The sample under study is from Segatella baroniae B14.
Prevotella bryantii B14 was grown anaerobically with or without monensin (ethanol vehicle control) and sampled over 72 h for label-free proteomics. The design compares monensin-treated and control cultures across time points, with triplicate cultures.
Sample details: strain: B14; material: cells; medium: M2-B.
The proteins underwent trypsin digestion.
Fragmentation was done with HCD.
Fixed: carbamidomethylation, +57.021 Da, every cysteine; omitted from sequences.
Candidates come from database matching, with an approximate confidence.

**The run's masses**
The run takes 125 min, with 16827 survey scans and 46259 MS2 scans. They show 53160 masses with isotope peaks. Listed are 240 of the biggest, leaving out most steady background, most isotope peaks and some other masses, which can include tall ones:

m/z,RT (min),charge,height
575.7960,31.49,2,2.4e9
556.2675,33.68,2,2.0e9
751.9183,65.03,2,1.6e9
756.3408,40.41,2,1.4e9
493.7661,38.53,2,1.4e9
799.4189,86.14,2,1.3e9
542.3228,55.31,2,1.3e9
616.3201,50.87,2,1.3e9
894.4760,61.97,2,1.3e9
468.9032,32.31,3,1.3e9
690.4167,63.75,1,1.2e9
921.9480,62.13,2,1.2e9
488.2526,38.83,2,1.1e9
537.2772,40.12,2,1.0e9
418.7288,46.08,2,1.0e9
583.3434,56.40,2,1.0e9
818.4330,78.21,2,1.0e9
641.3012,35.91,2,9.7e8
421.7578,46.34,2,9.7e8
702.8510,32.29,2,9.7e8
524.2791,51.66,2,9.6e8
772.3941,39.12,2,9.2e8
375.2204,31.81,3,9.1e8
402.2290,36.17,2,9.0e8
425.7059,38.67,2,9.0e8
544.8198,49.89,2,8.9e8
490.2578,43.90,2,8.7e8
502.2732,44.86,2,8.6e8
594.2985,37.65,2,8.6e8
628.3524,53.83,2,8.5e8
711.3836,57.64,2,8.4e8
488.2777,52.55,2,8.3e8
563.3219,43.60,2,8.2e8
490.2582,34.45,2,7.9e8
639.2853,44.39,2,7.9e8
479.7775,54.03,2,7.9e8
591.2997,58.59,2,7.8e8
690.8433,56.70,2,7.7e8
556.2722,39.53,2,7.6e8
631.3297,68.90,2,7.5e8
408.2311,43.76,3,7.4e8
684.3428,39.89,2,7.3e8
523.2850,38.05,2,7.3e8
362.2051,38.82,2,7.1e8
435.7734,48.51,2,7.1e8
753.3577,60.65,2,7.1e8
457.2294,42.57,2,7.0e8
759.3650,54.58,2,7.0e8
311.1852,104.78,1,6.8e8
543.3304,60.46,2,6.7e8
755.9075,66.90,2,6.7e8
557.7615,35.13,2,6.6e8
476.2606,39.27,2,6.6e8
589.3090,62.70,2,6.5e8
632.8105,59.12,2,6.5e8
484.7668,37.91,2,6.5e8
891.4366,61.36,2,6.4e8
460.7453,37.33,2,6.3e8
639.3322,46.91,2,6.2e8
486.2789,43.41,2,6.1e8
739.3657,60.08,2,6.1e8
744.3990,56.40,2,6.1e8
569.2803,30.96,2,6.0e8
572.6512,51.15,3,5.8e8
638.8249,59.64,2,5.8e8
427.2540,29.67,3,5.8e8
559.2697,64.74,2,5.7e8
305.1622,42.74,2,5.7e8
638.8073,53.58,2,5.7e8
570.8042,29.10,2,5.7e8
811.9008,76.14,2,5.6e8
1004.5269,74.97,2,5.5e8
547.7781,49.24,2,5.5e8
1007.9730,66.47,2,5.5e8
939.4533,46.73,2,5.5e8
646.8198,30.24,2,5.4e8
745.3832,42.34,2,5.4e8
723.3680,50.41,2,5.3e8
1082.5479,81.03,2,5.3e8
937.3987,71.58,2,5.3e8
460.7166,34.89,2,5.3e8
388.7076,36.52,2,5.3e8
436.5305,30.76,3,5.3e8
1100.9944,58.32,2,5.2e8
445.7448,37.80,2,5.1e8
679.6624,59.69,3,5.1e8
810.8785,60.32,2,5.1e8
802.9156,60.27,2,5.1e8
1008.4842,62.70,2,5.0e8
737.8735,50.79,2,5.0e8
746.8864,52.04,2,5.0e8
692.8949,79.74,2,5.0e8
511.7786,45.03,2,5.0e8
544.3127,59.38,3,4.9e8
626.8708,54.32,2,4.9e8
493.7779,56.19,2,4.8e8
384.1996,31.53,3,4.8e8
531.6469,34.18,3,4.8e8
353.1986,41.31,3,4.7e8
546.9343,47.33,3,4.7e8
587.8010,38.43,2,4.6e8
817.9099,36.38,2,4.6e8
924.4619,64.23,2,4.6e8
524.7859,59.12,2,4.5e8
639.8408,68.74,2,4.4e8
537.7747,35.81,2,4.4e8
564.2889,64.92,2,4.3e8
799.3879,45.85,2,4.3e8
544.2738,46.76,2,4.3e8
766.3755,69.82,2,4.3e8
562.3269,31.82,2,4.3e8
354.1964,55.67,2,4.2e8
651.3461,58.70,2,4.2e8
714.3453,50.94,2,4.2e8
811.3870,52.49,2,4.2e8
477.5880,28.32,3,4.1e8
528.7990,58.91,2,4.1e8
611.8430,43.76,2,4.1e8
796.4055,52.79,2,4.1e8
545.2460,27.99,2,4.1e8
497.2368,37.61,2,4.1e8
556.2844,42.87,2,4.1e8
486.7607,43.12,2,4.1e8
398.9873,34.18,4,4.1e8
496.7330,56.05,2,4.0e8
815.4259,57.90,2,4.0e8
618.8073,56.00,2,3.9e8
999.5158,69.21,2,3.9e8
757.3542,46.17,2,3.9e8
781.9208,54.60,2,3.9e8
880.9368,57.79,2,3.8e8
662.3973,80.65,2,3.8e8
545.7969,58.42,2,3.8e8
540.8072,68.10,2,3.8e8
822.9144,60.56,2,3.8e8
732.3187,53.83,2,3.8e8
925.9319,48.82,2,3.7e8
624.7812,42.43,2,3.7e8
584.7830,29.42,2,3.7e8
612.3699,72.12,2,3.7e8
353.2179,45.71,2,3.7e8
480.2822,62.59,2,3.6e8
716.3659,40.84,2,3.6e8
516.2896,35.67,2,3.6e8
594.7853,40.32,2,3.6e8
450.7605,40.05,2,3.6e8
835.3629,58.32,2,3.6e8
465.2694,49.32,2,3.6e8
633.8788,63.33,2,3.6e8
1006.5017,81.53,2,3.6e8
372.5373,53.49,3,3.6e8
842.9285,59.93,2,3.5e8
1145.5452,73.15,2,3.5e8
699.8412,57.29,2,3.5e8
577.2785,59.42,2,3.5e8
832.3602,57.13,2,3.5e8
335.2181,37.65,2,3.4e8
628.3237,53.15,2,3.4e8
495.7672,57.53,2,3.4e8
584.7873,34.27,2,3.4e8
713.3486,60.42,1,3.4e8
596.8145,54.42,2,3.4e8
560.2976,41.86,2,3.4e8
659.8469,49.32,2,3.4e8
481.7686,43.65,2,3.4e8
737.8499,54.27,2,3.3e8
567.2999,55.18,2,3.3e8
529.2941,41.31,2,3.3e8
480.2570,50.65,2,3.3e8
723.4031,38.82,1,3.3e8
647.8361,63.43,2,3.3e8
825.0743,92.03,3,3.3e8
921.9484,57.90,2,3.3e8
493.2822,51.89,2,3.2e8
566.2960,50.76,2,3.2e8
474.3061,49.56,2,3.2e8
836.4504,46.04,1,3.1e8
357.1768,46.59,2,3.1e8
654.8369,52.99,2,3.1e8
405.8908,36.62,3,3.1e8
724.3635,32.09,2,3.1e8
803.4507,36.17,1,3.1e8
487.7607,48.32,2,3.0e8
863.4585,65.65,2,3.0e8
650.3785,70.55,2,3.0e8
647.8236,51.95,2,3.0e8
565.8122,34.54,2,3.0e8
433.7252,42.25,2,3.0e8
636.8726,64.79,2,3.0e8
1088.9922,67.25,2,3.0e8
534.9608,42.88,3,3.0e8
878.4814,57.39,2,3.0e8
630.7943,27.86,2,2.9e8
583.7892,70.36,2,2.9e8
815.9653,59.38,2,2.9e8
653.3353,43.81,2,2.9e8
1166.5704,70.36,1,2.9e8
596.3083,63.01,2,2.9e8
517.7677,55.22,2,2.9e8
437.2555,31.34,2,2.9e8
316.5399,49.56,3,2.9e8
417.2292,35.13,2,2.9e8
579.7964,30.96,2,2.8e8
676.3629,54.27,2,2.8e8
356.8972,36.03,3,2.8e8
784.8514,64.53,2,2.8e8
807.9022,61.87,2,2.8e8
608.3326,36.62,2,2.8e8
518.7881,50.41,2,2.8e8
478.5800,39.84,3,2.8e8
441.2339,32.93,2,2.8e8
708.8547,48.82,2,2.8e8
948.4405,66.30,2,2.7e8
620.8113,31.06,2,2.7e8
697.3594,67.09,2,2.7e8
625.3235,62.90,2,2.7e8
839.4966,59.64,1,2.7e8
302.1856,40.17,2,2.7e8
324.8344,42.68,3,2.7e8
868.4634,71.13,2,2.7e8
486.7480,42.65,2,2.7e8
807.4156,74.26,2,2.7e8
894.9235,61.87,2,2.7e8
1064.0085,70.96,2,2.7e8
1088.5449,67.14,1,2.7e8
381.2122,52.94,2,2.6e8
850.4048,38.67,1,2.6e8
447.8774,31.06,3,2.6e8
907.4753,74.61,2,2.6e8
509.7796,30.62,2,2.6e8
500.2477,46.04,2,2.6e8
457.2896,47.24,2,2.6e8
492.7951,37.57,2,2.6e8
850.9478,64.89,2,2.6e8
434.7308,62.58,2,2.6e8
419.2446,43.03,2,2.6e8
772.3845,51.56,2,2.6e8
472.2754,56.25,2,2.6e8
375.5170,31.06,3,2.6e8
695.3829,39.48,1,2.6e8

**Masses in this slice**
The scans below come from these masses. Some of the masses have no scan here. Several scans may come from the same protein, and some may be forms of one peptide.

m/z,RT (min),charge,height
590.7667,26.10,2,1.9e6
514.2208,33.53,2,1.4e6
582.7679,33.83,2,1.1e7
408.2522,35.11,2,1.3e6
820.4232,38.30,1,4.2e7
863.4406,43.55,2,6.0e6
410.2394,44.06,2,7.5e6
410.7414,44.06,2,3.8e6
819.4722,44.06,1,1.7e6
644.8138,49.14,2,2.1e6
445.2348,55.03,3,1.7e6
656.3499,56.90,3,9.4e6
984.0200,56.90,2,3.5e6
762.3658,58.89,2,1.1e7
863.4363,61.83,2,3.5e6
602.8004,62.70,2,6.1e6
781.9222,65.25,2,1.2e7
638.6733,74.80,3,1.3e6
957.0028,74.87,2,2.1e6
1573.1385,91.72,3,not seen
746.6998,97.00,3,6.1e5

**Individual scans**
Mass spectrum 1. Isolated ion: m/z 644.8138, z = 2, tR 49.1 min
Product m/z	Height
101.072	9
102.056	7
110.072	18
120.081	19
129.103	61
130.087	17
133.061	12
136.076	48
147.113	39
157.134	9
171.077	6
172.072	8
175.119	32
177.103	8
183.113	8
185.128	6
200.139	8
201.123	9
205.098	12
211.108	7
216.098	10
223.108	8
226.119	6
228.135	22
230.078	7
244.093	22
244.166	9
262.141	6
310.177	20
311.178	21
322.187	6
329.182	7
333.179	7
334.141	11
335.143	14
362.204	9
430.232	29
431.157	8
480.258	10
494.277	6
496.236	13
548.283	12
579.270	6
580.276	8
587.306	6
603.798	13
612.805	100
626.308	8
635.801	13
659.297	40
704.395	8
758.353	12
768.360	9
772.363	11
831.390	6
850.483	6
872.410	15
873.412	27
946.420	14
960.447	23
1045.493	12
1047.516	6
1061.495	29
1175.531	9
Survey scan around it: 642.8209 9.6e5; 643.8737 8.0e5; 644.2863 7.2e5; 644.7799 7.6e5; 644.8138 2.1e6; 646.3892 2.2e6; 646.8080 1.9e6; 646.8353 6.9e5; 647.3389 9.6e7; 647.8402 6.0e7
ID: INTSTEYTFGR
Match probability: 99%
Next best: none close
From: DUF4954 domain-containing protein (PBR_1638, D8DVN1, Segatella baroniae)
Fragment annotation:
- 175.119: y1
- 480.258: y4
- 772.363: y6
- 873.412: y7
- 960.447: y8
- 1061.495: y9
- 1175.531: y10
- 228.135: b2
- 329.182: b3
- 579.270: y10-H2O++
- 211.108: b2-NH3
- 200.139: a2
- 102.056: immonium E
- 120.081: immonium F
- 136.076: immonium Y

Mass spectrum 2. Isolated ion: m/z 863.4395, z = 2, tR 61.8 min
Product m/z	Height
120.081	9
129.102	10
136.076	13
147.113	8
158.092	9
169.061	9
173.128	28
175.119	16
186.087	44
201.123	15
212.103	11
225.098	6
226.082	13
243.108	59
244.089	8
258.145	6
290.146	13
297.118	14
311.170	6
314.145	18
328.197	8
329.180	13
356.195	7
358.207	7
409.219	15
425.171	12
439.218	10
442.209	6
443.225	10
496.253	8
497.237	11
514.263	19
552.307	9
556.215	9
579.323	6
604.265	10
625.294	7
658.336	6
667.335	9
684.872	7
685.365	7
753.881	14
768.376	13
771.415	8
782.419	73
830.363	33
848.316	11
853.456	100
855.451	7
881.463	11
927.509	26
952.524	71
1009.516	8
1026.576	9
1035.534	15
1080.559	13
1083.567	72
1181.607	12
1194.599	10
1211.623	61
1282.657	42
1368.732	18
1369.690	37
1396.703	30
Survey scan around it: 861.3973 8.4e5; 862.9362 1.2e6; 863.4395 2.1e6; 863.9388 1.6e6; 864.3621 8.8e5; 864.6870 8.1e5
ID: NAGISTTAQLTDIYEK with an M+1 precursor
Match probability: 90%
Next best: none close
From: Exo-1,4-beta glucosidase (PBR_0352, D8DY03, Segatella baroniae)
Fragment annotation:
- 147.113: y1
- 439.218: y3
- 552.307: y4
- 667.335: y5
- 768.376: y6
- 881.463: y7
- 1009.516: y8
- 1080.559: y9
- 1181.607: y10
- 1282.657: y11
- 1369.690: y12
- 186.087: b2
- 243.108: b3
- 356.195: b4
- 443.225: b5
- 129.102: y1-H2O
- 258.145: y2-H2O
- 496.253: y8-H2O++
- 169.061: b2-NH3
- 225.098: b3-H2O
- 226.082: b3-NH3
- 158.092: a2
- 328.197: a4
- 329.180: AGIS internal
- 136.076: immonium Y

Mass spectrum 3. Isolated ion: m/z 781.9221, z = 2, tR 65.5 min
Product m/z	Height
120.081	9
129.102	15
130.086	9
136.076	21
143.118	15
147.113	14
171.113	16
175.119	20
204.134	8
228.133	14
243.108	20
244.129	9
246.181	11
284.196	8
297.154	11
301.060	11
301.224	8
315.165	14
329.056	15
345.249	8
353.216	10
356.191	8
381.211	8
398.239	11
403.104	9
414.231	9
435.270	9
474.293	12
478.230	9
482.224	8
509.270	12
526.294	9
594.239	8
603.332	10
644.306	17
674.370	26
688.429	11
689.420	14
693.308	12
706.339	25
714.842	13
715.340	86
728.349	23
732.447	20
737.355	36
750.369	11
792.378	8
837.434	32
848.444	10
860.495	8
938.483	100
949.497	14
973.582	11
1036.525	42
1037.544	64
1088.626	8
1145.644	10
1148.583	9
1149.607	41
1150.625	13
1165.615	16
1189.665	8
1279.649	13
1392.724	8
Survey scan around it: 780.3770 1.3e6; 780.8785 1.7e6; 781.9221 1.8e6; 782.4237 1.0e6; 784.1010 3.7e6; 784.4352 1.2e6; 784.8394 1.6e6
ID: LGLNQVTYAEEVVK
Match probability: 99%
Next best: none close
From: Protein FixA (etfB, D8DYC5, Segatella baroniae)
Fragment annotation:
- 147.113: y1
- 246.181: y2
- 345.249: y3
- 474.293: y4
- 603.332: y5
- 674.370: y6
- 837.434: y7
- 938.483: y8
- 1037.544: y9
- 1165.615: y10
- 1279.649: y11
- 1392.724: y12
- 171.113: b2
- 284.196: b3
- 398.239: b4
- 526.294: b5
- 129.102: y1-H2O
- 130.086: y1-NH3
- 1148.583: y10-NH3
- 381.211: b4-NH3
- 509.270: b5-NH3
- 143.118: a2
- 356.191: LNQ internal
- 136.076: immonium Y

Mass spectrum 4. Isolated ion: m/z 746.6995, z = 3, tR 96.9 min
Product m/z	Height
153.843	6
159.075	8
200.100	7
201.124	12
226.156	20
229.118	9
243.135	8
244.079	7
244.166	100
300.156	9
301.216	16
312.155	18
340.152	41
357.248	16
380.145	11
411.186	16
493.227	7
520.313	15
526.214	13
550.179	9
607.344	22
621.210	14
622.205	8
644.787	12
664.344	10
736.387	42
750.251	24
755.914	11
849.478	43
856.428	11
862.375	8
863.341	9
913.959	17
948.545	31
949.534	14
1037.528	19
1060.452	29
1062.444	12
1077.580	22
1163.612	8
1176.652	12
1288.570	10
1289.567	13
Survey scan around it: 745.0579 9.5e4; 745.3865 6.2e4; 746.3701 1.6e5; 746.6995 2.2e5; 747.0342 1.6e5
ID: no peptide assigned

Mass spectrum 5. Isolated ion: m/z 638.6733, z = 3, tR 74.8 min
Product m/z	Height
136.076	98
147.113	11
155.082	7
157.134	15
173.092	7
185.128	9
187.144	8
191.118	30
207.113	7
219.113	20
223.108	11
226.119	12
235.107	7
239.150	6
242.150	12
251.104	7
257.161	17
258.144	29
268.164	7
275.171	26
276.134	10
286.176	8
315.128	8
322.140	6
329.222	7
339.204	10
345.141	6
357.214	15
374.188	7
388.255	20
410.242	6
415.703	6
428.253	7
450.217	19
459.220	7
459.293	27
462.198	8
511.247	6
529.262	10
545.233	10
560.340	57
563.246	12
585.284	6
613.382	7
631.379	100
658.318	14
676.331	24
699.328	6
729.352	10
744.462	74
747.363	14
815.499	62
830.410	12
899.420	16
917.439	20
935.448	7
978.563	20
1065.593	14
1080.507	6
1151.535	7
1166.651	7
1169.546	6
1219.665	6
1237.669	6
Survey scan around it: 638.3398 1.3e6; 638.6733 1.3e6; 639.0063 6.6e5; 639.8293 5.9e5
ID: FAGADTLATSYALATAIQK with an M+1 precursor
Match probability: 99%
Next best: none close
From: Protein FixA (etfB, D8DYC5, Segatella baroniae)
Fragment annotation:
- 147.113: y1
- 275.171: y2
- 388.255: y3
- 459.293: y4
- 560.340: y5
- 631.379: y6
- 744.462: y7
- 815.499: y8
- 978.563: y9
- 1065.593: y10
- 1166.651: y11
- 1237.669: y12
- 219.113: b2
- 276.134: b3
- 462.198: b5
- 563.246: b6
- 676.331: b7
- 747.363: b8
- 935.448: b10
- 1169.546: b12
- 257.161: y2-H2O
- 258.144: y2-NH3
- 1219.665: y12-H2O
- 545.233: b6-H2O
- 658.318: b7-H2O
- 729.352: b8-H2O
- 830.410: b9-H2O
- 917.439: b10-H2O
- 1080.507: b11-H2O
- 1151.535: b12-H2O
- 191.118: a2
- 155.082: AT-H2O internal
- 157.134: LA-CO internal
- 173.092: AT internal
- 185.128: LA internal
- 207.113: YA-CO internal
- 223.108: SY-CO internal
- 235.107: YA internal
- 242.150: IQ internal
- 251.104: SY internal
- 268.164: TLA-H2O internal
- 286.176: TLA internal
- 315.128: AGAD internal
- 322.140: SYA internal
- 345.141: GADT internal
- 357.214: ALAT internal
- 136.076: immonium Y

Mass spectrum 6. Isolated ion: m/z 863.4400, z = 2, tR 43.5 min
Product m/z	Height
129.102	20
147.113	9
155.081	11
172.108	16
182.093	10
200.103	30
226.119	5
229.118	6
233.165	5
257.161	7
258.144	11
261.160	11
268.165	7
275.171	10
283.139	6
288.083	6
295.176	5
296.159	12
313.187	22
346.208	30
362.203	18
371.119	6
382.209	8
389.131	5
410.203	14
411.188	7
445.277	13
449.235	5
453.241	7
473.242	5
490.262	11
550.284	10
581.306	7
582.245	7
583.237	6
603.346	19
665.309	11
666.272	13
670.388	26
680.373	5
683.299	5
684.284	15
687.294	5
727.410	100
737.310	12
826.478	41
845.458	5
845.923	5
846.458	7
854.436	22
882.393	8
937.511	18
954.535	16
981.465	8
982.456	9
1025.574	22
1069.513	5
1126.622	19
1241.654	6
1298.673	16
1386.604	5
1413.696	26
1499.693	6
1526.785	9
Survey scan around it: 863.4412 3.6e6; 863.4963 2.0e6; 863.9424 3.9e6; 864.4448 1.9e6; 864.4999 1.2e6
ID: QAIDGDTAQVGPQVAQK
Match probability: 99%
Next best: none close
From: Protein FixA (etfB, D8DYC5, Segatella baroniae)
Fragment annotation:
- 147.113: y1
- 275.171: y2
- 346.208: y3
- 445.277: y4
- 670.388: y6
- 727.410: y7
- 826.478: y8
- 954.535: y9
- 1025.574: y10
- 1126.622: y11
- 1241.654: y12
- 1298.673: y13
- 1413.696: y14
- 1526.785: y15
- 200.103: b2
- 313.187: b3
- 129.102: y1-H2O
- 257.161: y2-H2O
- 258.144: y2-NH3
- 937.511: y9-NH3
- 182.093: b2-H2O
- 295.176: b3-H2O
- 296.159: b3-NH3
- 410.203: b4-H2O
- 411.188: b4-NH3
- 583.237: b6-NH3
- 683.299: b7-H2O
- 684.284: b7-NH3
- 882.393: b9-H2O
- 981.465: b10-H2O
- 982.456: b10-NH3
- 172.108: a2
- 854.436: precursor-H2O++
- 155.081: GP internal
- 226.119: PQ internal
- 229.118: ID internal
- 283.139: GPQ internal
- 288.083: DGD internal
- 382.209: QVGP internal
- 389.131: DGDT internal

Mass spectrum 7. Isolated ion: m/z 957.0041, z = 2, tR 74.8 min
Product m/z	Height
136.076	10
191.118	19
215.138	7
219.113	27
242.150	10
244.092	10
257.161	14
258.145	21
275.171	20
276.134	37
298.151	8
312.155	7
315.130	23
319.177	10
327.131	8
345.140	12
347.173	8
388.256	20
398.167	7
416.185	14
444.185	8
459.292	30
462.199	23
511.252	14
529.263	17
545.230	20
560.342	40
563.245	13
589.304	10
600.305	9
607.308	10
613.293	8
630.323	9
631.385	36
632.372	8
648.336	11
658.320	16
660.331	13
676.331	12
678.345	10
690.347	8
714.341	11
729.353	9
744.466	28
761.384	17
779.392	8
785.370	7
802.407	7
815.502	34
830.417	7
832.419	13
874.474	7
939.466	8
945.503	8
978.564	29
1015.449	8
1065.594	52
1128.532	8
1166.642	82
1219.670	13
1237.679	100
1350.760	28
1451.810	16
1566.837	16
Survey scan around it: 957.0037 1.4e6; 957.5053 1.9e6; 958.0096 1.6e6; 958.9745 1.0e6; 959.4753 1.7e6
ID: FAGADTLATSYALATAIQK
Match probability: 99%
Next best: none close
From: Protein FixA (etfB, D8DYC5, Segatella baroniae)
Fragment annotation:
- 275.171: y2
- 388.256: y3
- 459.292: y4
- 560.342: y5
- 631.385: y6
- 744.466: y7
- 815.502: y8
- 978.564: y9
- 1065.594: y10
- 1166.642: y11
- 1237.679: y12
- 1350.760: y13
- 1451.810: y14
- 1566.837: y15
- 219.113: b2
- 276.134: b3
- 347.173: b4
- 462.199: b5
- 563.245: b6
- 676.331: b7
- 257.161: y2-H2O
- 258.145: y2-NH3
- 1219.670: y12-H2O
- 874.474: y18-H2O++
- 444.185: b5-H2O
- 545.230: b6-H2O
- 658.320: b7-H2O
- 729.353: b8-H2O
- 191.118: a2
- 319.177: a4
- 648.336: a7
- 215.138: TL internal
- 242.150: IQ internal
- 244.092: GAD internal
- 315.130: AGAD internal
- 345.140: GADT internal
- 136.076: immonium Y

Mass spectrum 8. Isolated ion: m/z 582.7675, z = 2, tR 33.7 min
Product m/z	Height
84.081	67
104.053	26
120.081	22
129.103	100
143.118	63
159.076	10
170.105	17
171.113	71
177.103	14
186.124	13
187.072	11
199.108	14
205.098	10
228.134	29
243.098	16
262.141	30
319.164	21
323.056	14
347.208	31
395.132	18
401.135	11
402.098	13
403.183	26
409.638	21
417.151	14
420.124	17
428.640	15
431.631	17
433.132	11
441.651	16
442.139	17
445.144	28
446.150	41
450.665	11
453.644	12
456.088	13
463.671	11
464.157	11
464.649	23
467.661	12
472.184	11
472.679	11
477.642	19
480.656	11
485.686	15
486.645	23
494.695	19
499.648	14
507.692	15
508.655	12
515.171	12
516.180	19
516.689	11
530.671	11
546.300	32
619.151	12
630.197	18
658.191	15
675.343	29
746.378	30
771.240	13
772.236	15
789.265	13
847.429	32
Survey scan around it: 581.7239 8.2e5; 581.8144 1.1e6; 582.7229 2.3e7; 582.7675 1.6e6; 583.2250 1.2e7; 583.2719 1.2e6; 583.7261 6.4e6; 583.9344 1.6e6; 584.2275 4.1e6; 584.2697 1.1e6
ID: DAMTAEGTVNR
Match probability: 90%
Next best: none close
From: Protein FixA (etfB, D8DYC5, Segatella baroniae)
Fragment annotation:
- 546.300: y5
- 675.343: y6
- 746.378: y7
- 847.429: y8
- 187.072: b2
- 472.184: b5-H2O
- 159.076: a2
- 104.053: immonium M

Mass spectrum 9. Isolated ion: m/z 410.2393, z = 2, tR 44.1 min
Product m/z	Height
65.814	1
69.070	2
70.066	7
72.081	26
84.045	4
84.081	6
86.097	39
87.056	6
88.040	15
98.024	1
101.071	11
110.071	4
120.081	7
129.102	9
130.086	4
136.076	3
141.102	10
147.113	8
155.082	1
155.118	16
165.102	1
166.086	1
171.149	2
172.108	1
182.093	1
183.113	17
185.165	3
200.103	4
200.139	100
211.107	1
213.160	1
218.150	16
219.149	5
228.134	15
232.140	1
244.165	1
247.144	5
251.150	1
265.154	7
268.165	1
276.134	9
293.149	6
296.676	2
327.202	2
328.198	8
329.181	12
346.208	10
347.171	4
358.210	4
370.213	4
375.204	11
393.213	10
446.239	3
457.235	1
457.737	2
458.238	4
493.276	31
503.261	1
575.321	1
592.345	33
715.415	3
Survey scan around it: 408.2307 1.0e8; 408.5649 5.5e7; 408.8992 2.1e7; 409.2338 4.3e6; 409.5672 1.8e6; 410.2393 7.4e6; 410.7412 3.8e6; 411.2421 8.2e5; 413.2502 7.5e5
ID: NIVFQAK
Match probability: 99%
Next best: none close
From: Protein FixA (etfB, D8DYC5, Segatella baroniae)
Fragment annotation:
- 147.113: y1
- 218.150: y2
- 346.208: y3
- 493.276: y4
- 247.144: y4++
- 592.345: y5
- 296.676: y5++
- 228.134: b2
- 327.202: b3
- 129.102: y1-H2O
- 130.086: y1-NH3
- 328.198: y3-H2O
- 329.181: y3-NH3
- 575.321: y5-NH3
- 211.107: b2-NH3
- 87.056: a1
- 200.139: a2
- 172.108: QA-CO internal
- 185.165: IV-CO internal
- 200.103: QA internal
- 213.160: IV internal
- 276.134: FQ internal
- 347.171: FQA internal
- 375.204: VFQ internal
- 446.239: VFQA internal
- 72.081: immonium V
- 84.045: immonium Q-NH3
- 84.081: immonium K-NH3
- 86.097: immonium L/I
- 101.071: immonium Q
- 120.081: immonium F

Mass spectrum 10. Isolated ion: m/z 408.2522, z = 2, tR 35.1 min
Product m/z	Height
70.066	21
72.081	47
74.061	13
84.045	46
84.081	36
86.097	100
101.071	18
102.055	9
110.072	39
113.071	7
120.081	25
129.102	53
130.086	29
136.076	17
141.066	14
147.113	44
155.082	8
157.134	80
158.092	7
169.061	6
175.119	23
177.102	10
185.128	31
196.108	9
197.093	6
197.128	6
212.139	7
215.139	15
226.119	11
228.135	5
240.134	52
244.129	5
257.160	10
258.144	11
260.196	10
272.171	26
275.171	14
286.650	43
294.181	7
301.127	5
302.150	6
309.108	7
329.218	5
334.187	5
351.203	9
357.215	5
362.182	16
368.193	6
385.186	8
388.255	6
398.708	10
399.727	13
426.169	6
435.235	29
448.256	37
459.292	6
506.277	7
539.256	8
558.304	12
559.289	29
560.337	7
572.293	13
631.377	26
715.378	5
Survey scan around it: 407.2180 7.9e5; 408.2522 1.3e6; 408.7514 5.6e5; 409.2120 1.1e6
Compared with scan 7, this peptide measures about 1097.50 Da lighter. The peaks in common include that scan's y2, y3, y4, y5 and y6.
ID: ALATAIQK
Match probability: 99%
Next best: none close
From: Protein FixA (etfB, D8DYC5, Segatella baroniae)
Fragment annotation:
- 147.113: y1
- 275.171: y2
- 388.255: y3
- 459.292: y4
- 560.337: y5
- 631.377: y6
- 185.128: b2
- 357.215: b4
- 129.102: y1-H2O
- 130.086: y1-NH3
- 257.160: y2-H2O
- 258.144: y2-NH3
- 157.134: a2
- 329.218: a4
- 226.119: ATA-H2O internal
- 244.129: ATA internal
- 74.061: immonium T
- 84.045: immonium Q-NH3
- 84.081: immonium K-NH3
- 86.097: immonium L/I
- 101.071: immonium Q

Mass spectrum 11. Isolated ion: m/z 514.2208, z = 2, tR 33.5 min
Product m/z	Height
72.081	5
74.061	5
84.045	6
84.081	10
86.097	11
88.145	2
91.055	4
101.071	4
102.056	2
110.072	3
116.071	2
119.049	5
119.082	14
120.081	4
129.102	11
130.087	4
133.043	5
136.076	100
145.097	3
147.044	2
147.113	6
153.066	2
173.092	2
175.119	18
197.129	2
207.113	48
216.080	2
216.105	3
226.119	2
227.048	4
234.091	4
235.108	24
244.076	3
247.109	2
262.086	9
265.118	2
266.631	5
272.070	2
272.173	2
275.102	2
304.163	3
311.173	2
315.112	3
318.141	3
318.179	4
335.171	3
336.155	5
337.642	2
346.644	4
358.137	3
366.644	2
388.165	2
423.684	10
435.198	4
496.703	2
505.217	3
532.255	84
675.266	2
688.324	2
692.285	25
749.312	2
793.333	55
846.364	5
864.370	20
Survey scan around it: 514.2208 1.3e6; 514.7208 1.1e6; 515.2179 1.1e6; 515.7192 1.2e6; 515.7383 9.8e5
ID: YATCPMER
Match probability: 99%
Next best: none close
From: Protein FixA (etfB, D8DYC5, Segatella baroniae)
Fragment annotation:
- 175.119: y1
- 304.163: y2
- 435.198: y3
- 532.255: y4
- 266.631: y4++
- 692.285: y5
- 346.644: y5++
- 793.333: y6
- 864.370: y7
- 235.108: b2
- 336.155: b3
- 675.266: y5-NH3
- 337.642: y5-H2O++
- 388.165: y6-H2O++
- 846.364: y7-H2O
- 423.684: y7-H2O++
- 207.113: a2
- 505.217: precursor-H2O++
- 145.097: AT-CO internal
- 173.092: AT internal
- 234.091: TC-CO internal
- 244.076: TC-H2O internal
- 262.086: TC internal
- 74.061: immonium T
- 84.045: immonium E-H2O
- 102.056: immonium E
- 133.043: immonium C(cam)
- 136.076: immonium Y

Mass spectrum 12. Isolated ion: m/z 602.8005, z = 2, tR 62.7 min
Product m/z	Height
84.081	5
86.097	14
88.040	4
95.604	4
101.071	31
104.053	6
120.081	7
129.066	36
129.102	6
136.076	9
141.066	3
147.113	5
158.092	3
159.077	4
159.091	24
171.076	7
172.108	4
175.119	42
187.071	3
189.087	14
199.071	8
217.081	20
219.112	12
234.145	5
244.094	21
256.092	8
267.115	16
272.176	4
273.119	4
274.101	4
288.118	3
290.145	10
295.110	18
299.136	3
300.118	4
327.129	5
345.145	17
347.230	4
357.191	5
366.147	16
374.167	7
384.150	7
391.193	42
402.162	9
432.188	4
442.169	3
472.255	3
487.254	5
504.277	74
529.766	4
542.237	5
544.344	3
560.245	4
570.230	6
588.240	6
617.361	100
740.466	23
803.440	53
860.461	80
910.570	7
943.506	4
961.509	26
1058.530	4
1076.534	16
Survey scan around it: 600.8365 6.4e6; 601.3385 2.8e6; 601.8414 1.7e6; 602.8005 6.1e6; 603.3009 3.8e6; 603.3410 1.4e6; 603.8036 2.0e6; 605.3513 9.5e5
ID: GADTGWLLTDR
Match probability: 99%
Next best: none close
From: Protein FixA (etfB, D8DYC5, Segatella baroniae)
Fragment annotation:
- 175.119: y1
- 290.145: y2
- 391.193: y3
- 504.277: y4
- 617.361: y5
- 803.440: y6
- 860.461: y7
- 961.509: y8
- 1076.534: y9
- 129.066: b2
- 244.094: b3
- 402.162: b5
- 588.240: b6
- 158.092: y1-NH3
- 273.119: y2-NH3
- 374.167: y3-NH3
- 487.254: y4-NH3
- 943.506: y8-H2O
- 472.255: y8-H2O++
- 1058.530: y9-H2O
- 529.766: y9-H2O++
- 327.129: b4-H2O
- 384.150: b5-H2O
- 570.230: b6-H2O
- 101.071: a2
- 560.245: a6
- 141.066: TG-H2O internal
- 159.077: TG internal
- 187.071: AD internal
- 189.087: DT-CO internal
- 199.071: DT-H2O internal
- 217.081: DT internal
- 256.092: DTG-H2O internal
- 274.101: DTG internal
- 288.118: ADT internal
- 357.191: GWL internal
- 86.097: immonium L/I
- 88.040: immonium D
- 159.091: immonium W

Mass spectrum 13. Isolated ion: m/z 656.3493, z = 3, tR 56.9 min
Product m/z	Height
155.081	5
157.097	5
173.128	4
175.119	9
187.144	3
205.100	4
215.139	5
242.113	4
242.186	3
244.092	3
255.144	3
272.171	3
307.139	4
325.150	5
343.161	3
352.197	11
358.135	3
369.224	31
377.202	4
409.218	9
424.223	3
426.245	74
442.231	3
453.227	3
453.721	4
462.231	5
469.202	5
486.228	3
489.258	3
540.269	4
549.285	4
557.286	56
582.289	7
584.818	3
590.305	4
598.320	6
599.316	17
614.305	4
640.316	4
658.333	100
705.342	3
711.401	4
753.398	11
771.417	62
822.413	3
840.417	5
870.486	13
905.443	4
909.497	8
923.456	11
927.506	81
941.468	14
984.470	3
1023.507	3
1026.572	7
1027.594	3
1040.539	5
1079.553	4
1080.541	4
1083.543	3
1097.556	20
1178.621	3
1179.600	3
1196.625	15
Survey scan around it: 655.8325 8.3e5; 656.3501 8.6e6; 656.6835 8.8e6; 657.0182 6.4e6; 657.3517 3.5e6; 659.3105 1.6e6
ID: IKDQNPGSTVGVLTMGPPR
Match probability: 99%
Next best: none close
From: Protein FixA (etfB, D8DYC5, Segatella baroniae)
Fragment annotation:
- 175.119: y1
- 272.171: y2
- 369.224: y3
- 426.245: y4
- 557.286: y5
- 658.333: y6
- 771.417: y7
- 870.486: y8
- 927.506: y9
- 1026.572: y10
- 242.186: b2
- 599.316: b5
- 377.202: b7++
- 840.417: b8
- 941.468: b9
- 1040.539: b10
- 1097.556: b11
- 549.285: b11++
- 1196.625: b12
- 255.144: y2-NH3
- 352.197: y3-NH3
- 409.218: y4-NH3
- 909.497: y9-H2O
- 582.289: b5-NH3
- 822.413: b8-H2O
- 923.456: b9-H2O
- 462.231: b9-H2O++
- 1023.507: b10-NH3
- 1079.553: b11-H2O
- 1178.621: b12-H2O
- 1179.600: b12-NH3
- 590.305: b12-NH3++
- 155.081: PG internal
- 157.097: VG internal
- 187.144: LT-CO internal
- 215.139: LT internal
- 242.113: PGS internal
- 244.092: DQ internal
- 343.161: PGST internal
- 358.135: DQN internal
- 442.231: PGSTV internal
- 486.228: KDQN internal

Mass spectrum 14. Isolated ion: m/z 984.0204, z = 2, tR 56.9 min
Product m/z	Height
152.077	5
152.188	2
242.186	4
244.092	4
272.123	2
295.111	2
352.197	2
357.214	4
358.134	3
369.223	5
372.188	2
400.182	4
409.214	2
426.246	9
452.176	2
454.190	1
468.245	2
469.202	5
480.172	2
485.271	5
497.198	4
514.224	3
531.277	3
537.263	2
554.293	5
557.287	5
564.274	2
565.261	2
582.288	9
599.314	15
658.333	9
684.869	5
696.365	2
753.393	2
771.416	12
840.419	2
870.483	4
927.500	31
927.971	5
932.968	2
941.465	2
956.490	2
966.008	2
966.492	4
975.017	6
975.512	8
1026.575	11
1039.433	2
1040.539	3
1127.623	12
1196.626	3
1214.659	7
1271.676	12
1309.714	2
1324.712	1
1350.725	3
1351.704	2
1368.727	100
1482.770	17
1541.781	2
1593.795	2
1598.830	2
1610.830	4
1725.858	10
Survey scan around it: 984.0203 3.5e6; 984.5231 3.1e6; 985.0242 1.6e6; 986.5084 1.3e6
Same neutral mass as scan 13, at another charge and at about the same time. The peaks in common include scan 13's y3, y4, y5, y6, y7, y8, y9 and y10.
ID: IKDQNPGSTVGVLTMGPPR
Match probability: 99%
Next best: none close
From: Protein FixA (etfB, D8DYC5, Segatella baroniae)
Fragment annotation:
- 369.223: y3
- 426.246: y4
- 557.287: y5
- 658.333: y6
- 771.416: y7
- 870.483: y8
- 927.500: y9
- 1026.575: y10
- 1127.623: y11
- 1214.659: y12
- 1271.676: y13
- 1368.727: y14
- 684.869: y14++
- 1482.770: y15
- 1610.830: y16
- 1725.858: y17
- 242.186: b2
- 357.214: b3
- 485.271: b4
- 599.314: b5
- 696.365: b6
- 753.393: b7
- 840.419: b8
- 941.465: b9
- 1040.539: b10
- 1196.626: b12
- 1309.714: b13
- 1598.830: b16
- 352.197: y3-NH3
- 409.214: y4-NH3
- 1350.725: y14-H2O
- 1351.704: y14-NH3
- 1593.795: y16-NH3
- 468.245: b4-NH3
- 582.288: b5-NH3
- 975.017: precursor-H2O++
- 975.512: precursor-NH3++
- 244.092: DQ internal
- 358.134: DQN internal
- 372.188: KDQ internal

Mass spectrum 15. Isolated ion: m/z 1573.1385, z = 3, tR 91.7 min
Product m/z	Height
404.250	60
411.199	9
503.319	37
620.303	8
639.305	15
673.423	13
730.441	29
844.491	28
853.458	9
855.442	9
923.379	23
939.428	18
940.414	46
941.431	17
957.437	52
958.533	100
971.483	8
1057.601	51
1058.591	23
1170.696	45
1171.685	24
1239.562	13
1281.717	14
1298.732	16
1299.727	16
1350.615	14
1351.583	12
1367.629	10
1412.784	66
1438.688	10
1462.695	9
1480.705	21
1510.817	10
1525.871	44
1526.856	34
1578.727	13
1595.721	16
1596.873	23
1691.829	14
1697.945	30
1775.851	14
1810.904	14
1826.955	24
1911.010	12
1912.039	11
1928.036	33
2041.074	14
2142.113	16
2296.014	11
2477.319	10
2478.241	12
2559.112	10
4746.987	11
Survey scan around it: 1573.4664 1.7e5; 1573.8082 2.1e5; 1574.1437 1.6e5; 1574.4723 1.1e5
ID: no reliable match

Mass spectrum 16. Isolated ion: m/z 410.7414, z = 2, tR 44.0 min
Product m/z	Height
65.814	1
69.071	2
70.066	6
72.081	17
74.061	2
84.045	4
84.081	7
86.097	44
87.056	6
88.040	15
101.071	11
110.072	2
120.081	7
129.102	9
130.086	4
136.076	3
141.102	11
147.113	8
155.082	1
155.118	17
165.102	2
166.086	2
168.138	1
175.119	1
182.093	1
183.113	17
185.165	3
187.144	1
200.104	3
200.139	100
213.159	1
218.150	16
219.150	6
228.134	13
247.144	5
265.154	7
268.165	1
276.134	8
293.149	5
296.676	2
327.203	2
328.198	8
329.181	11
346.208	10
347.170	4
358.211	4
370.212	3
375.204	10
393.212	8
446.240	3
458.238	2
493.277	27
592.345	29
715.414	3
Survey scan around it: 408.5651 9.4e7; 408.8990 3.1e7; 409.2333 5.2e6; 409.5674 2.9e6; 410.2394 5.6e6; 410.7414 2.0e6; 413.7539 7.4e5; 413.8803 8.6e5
ID: NIVFQAK with an M+1 precursor
Match probability: 98%
Next best: none close
From: Protein FixA (etfB, D8DYC5, Segatella baroniae)
Fragment annotation:
- 147.113: y1
- 218.150: y2
- 346.208: y3
- 493.277: y4
- 247.144: y4++
- 592.345: y5
- 296.676: y5++
- 228.134: b2
- 327.203: b3
- 129.102: y1-H2O
- 130.086: y1-NH3
- 328.198: y3-H2O
- 329.181: y3-NH3
- 87.056: a1
- 200.139: a2
- 185.165: IV-CO internal
- 200.104: QA internal
- 213.159: IV internal
- 276.134: FQ internal
- 347.170: FQA internal
- 375.204: VFQ internal
- 446.240: VFQA internal
- 72.081: immonium V
- 84.045: immonium Q-NH3
- 84.081: immonium K-NH3
- 86.097: immonium L/I
- 101.071: immonium Q
- 120.081: immonium F

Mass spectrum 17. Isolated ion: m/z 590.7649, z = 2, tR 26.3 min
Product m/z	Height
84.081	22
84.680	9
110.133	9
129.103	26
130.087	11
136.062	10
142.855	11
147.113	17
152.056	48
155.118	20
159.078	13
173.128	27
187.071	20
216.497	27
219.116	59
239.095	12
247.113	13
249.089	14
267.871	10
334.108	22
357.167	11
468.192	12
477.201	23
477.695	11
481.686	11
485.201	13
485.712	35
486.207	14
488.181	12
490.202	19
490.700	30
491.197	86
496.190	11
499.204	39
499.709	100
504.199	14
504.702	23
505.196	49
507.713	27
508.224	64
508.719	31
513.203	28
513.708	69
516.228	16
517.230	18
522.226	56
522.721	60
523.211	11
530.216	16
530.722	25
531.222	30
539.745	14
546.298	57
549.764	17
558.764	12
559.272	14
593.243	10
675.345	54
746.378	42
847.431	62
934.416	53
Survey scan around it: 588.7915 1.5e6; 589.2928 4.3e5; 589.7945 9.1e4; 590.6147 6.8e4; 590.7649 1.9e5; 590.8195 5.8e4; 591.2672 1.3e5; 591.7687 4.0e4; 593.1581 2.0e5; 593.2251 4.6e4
Compared with scan 8, the neutral mass is about 15.99 Da heavier. Recurring here: that scan's b2, y5, y6, y7 and y8.
ID: DAM(ox)TAEGTVNR
Match probability: 99%
Next best: none close
From: Protein FixA (etfB, D8DYC5, Segatella baroniae)
Fragment annotation:
- 546.298: y5
- 675.345: y6
- 746.378: y7
- 847.431: y8
- 187.071: b2
- 334.108: b3
- 488.181: b5-H2O
- 159.078: a2

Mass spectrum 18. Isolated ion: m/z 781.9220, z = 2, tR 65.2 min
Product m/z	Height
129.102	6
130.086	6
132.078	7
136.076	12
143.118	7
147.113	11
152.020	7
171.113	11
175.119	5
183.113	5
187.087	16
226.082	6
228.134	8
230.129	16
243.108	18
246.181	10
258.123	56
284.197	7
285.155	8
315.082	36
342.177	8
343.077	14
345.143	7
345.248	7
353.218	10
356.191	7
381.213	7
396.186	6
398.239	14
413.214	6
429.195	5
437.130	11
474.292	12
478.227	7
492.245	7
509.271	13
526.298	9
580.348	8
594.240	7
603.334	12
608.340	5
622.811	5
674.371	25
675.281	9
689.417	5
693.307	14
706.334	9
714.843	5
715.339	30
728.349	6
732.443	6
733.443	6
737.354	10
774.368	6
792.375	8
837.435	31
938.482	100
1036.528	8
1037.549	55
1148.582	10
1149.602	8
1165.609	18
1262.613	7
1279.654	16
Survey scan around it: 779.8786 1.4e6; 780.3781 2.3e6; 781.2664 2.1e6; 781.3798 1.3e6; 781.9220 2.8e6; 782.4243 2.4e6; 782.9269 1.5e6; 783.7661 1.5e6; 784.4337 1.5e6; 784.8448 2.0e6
The same precursor as scan 3 and at about the same time. Shared peaks include that scan's y4, y5, y6, y7, y8, y9, y10 and y11.
ID: LGLNQVTYAEEVVK
Match probability: 99%
Next best: none close
From: Protein FixA (etfB, D8DYC5, Segatella baroniae)
Fragment annotation:
- 147.113: y1
- 246.181: y2
- 345.248: y3
- 474.292: y4
- 603.334: y5
- 674.371: y6
- 837.435: y7
- 938.482: y8
- 1037.549: y9
- 1165.609: y10
- 1279.654: y11
- 171.113: b2
- 284.197: b3
- 398.239: b4
- 526.298: b5
- 129.102: y1-H2O
- 130.086: y1-NH3
- 1148.582: y10-NH3
- 1262.613: y11-NH3
- 381.213: b4-NH3
- 509.271: b5-NH3
- 608.340: b6-NH3
- 143.118: a2
- 228.134: LN internal
- 243.108: NQ internal
- 285.155: GLN internal
- 342.177: NQV internal
- 356.191: LNQ internal
- 413.214: GLNQ internal
- 429.195: AEEV internal
- 492.245: QVTY internal
- 136.076: immonium Y

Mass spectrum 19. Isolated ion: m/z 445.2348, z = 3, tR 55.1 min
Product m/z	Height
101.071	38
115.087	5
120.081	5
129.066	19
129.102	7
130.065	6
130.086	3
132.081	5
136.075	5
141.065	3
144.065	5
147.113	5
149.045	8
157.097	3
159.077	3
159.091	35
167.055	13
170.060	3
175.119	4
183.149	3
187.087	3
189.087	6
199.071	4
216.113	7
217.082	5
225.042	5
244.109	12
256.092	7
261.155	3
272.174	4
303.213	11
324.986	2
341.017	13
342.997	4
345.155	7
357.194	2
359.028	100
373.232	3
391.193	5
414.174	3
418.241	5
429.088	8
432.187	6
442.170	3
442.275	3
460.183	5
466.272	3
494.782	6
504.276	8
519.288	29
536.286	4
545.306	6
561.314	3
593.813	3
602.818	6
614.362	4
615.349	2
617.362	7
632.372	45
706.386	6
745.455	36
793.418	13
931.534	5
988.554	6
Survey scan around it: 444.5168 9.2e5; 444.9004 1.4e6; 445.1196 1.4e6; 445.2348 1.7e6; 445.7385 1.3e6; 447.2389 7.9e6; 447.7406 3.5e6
ID: GADTGWLLTDRK with an M+1 precursor
Match probability: 99%
Next best: none close
From: Protein FixA (etfB, D8DYC5, Segatella baroniae)
Fragment annotation:
- 147.113: y1
- 303.213: y2
- 418.241: y3
- 519.288: y4
- 632.372: y5
- 745.455: y6
- 373.232: y6++
- 931.534: y7
- 466.272: y7++
- 988.554: y8
- 494.782: y8++
- 545.306: y9++
- 602.818: y10++
- 129.066: b2
- 129.102: y1-H2O
- 130.086: y1-NH3
- 614.362: y5-H2O
- 615.349: y5-NH3
- 593.813: y10-H2O++
- 101.071: a2
- 141.065: TG-H2O internal
- 159.077: TG internal
- 189.087: DT-CO internal
- 199.071: DT-H2O internal
- 216.113: GW-CO internal
- 217.082: DT internal
- 244.109: GW internal
- 345.155: TGW internal
- 357.194: GWL internal
- 460.183: DTGW internal
- 159.091: immonium W

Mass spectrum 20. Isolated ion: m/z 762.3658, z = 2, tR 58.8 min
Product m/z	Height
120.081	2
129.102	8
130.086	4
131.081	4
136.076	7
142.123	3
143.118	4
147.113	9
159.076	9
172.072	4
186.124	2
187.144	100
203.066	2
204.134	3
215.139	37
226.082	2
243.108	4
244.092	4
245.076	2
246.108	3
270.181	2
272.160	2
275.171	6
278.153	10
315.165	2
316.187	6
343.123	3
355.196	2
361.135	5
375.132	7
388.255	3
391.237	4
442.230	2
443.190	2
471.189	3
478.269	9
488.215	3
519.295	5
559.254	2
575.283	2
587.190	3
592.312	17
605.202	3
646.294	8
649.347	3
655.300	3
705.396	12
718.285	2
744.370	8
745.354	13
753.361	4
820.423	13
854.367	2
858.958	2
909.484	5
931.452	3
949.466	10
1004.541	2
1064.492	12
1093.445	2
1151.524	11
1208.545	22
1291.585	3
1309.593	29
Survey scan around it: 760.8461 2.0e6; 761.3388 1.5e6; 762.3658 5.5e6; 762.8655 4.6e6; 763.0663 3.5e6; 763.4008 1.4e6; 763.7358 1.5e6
ID: TLTGSDEDINSLMK
Match probability: 99%
Next best: none close
From: Protein FixA (etfB, D8DYC5, Segatella baroniae)
Fragment annotation:
- 147.113: y1
- 278.153: y2
- 391.237: y3
- 478.269: y4
- 592.312: y5
- 705.396: y6
- 820.423: y7
- 949.466: y8
- 1064.492: y9
- 1151.524: y10
- 1208.545: y11
- 1309.593: y12
- 655.300: y12++
- 215.139: b2
- 316.187: b3
- 129.102: y1-H2O
- 130.086: y1-NH3
- 575.283: y5-NH3
- 931.452: y8-H2O
- 1291.585: y12-H2O
- 646.294: y12-H2O++
- 355.196: b4-H2O
- 442.230: b5-H2O
- 187.144: a2
- 753.361: precursor-H2O++
- 131.081: TG-CO internal
- 159.076: TG internal
- 203.066: SD internal
- 245.076: DE internal
- 246.108: TGS internal
- 272.160: LTG internal
- 315.165: INS internal
- 361.135: TGSD internal

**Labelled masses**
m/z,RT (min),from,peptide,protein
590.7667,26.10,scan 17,DAM(ox)TAEGTVNR,etfB
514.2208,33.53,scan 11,YATCPMER,etfB
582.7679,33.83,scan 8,DAMTAEGTVNR,etfB
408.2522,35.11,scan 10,ALATAIQK,etfB
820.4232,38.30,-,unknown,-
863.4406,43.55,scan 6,QAIDGDTAQVGPQVAQK,etfB
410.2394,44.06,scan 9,NIVFQAK,etfB
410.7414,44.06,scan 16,NIVFQAK with an M+1 precursor,etfB
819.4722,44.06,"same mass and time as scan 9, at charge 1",NIVFQAK,etfB
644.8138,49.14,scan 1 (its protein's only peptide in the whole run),INTSTEYTFGR,DUF4954 domain-containing protein (D8DVN1) (rests on one peptide)
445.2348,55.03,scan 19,GADTGWLLTDRK with an M+1 precursor,etfB
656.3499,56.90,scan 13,IKDQNPGSTVGVLTMGPPR,etfB
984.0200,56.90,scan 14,IKDQNPGSTVGVLTMGPPR,etfB
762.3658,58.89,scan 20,TLTGSDEDINSLMK,etfB
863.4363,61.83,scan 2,NAGISTTAQLTDIYEK with an M+1 precursor,"Exo-1,4-beta glucosidase (D8DY03)"
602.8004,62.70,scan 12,GADTGWLLTDR,etfB
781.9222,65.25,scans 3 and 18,LGLNQVTYAEEVVK,etfB
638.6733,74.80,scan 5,FAGADTLATSYALATAIQK with an M+1 precursor,etfB
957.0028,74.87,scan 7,FAGADTLATSYALATAIQK,etfB
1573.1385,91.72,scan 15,unknown,-
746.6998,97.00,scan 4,unknown,-

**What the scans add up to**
- Scans 3, 5, 6, 7, 8, 9, 10, 11, 12, 13, 14, 16, 17, 18, 19 and 20: 11 peptides of Protein FixA (etfB, D8DYC5, Segatella baroniae). These scans cover residues 21-31, 52-70, 82-112, 124-154, 203-210, 257-263 and 267-280 of its 289 residues.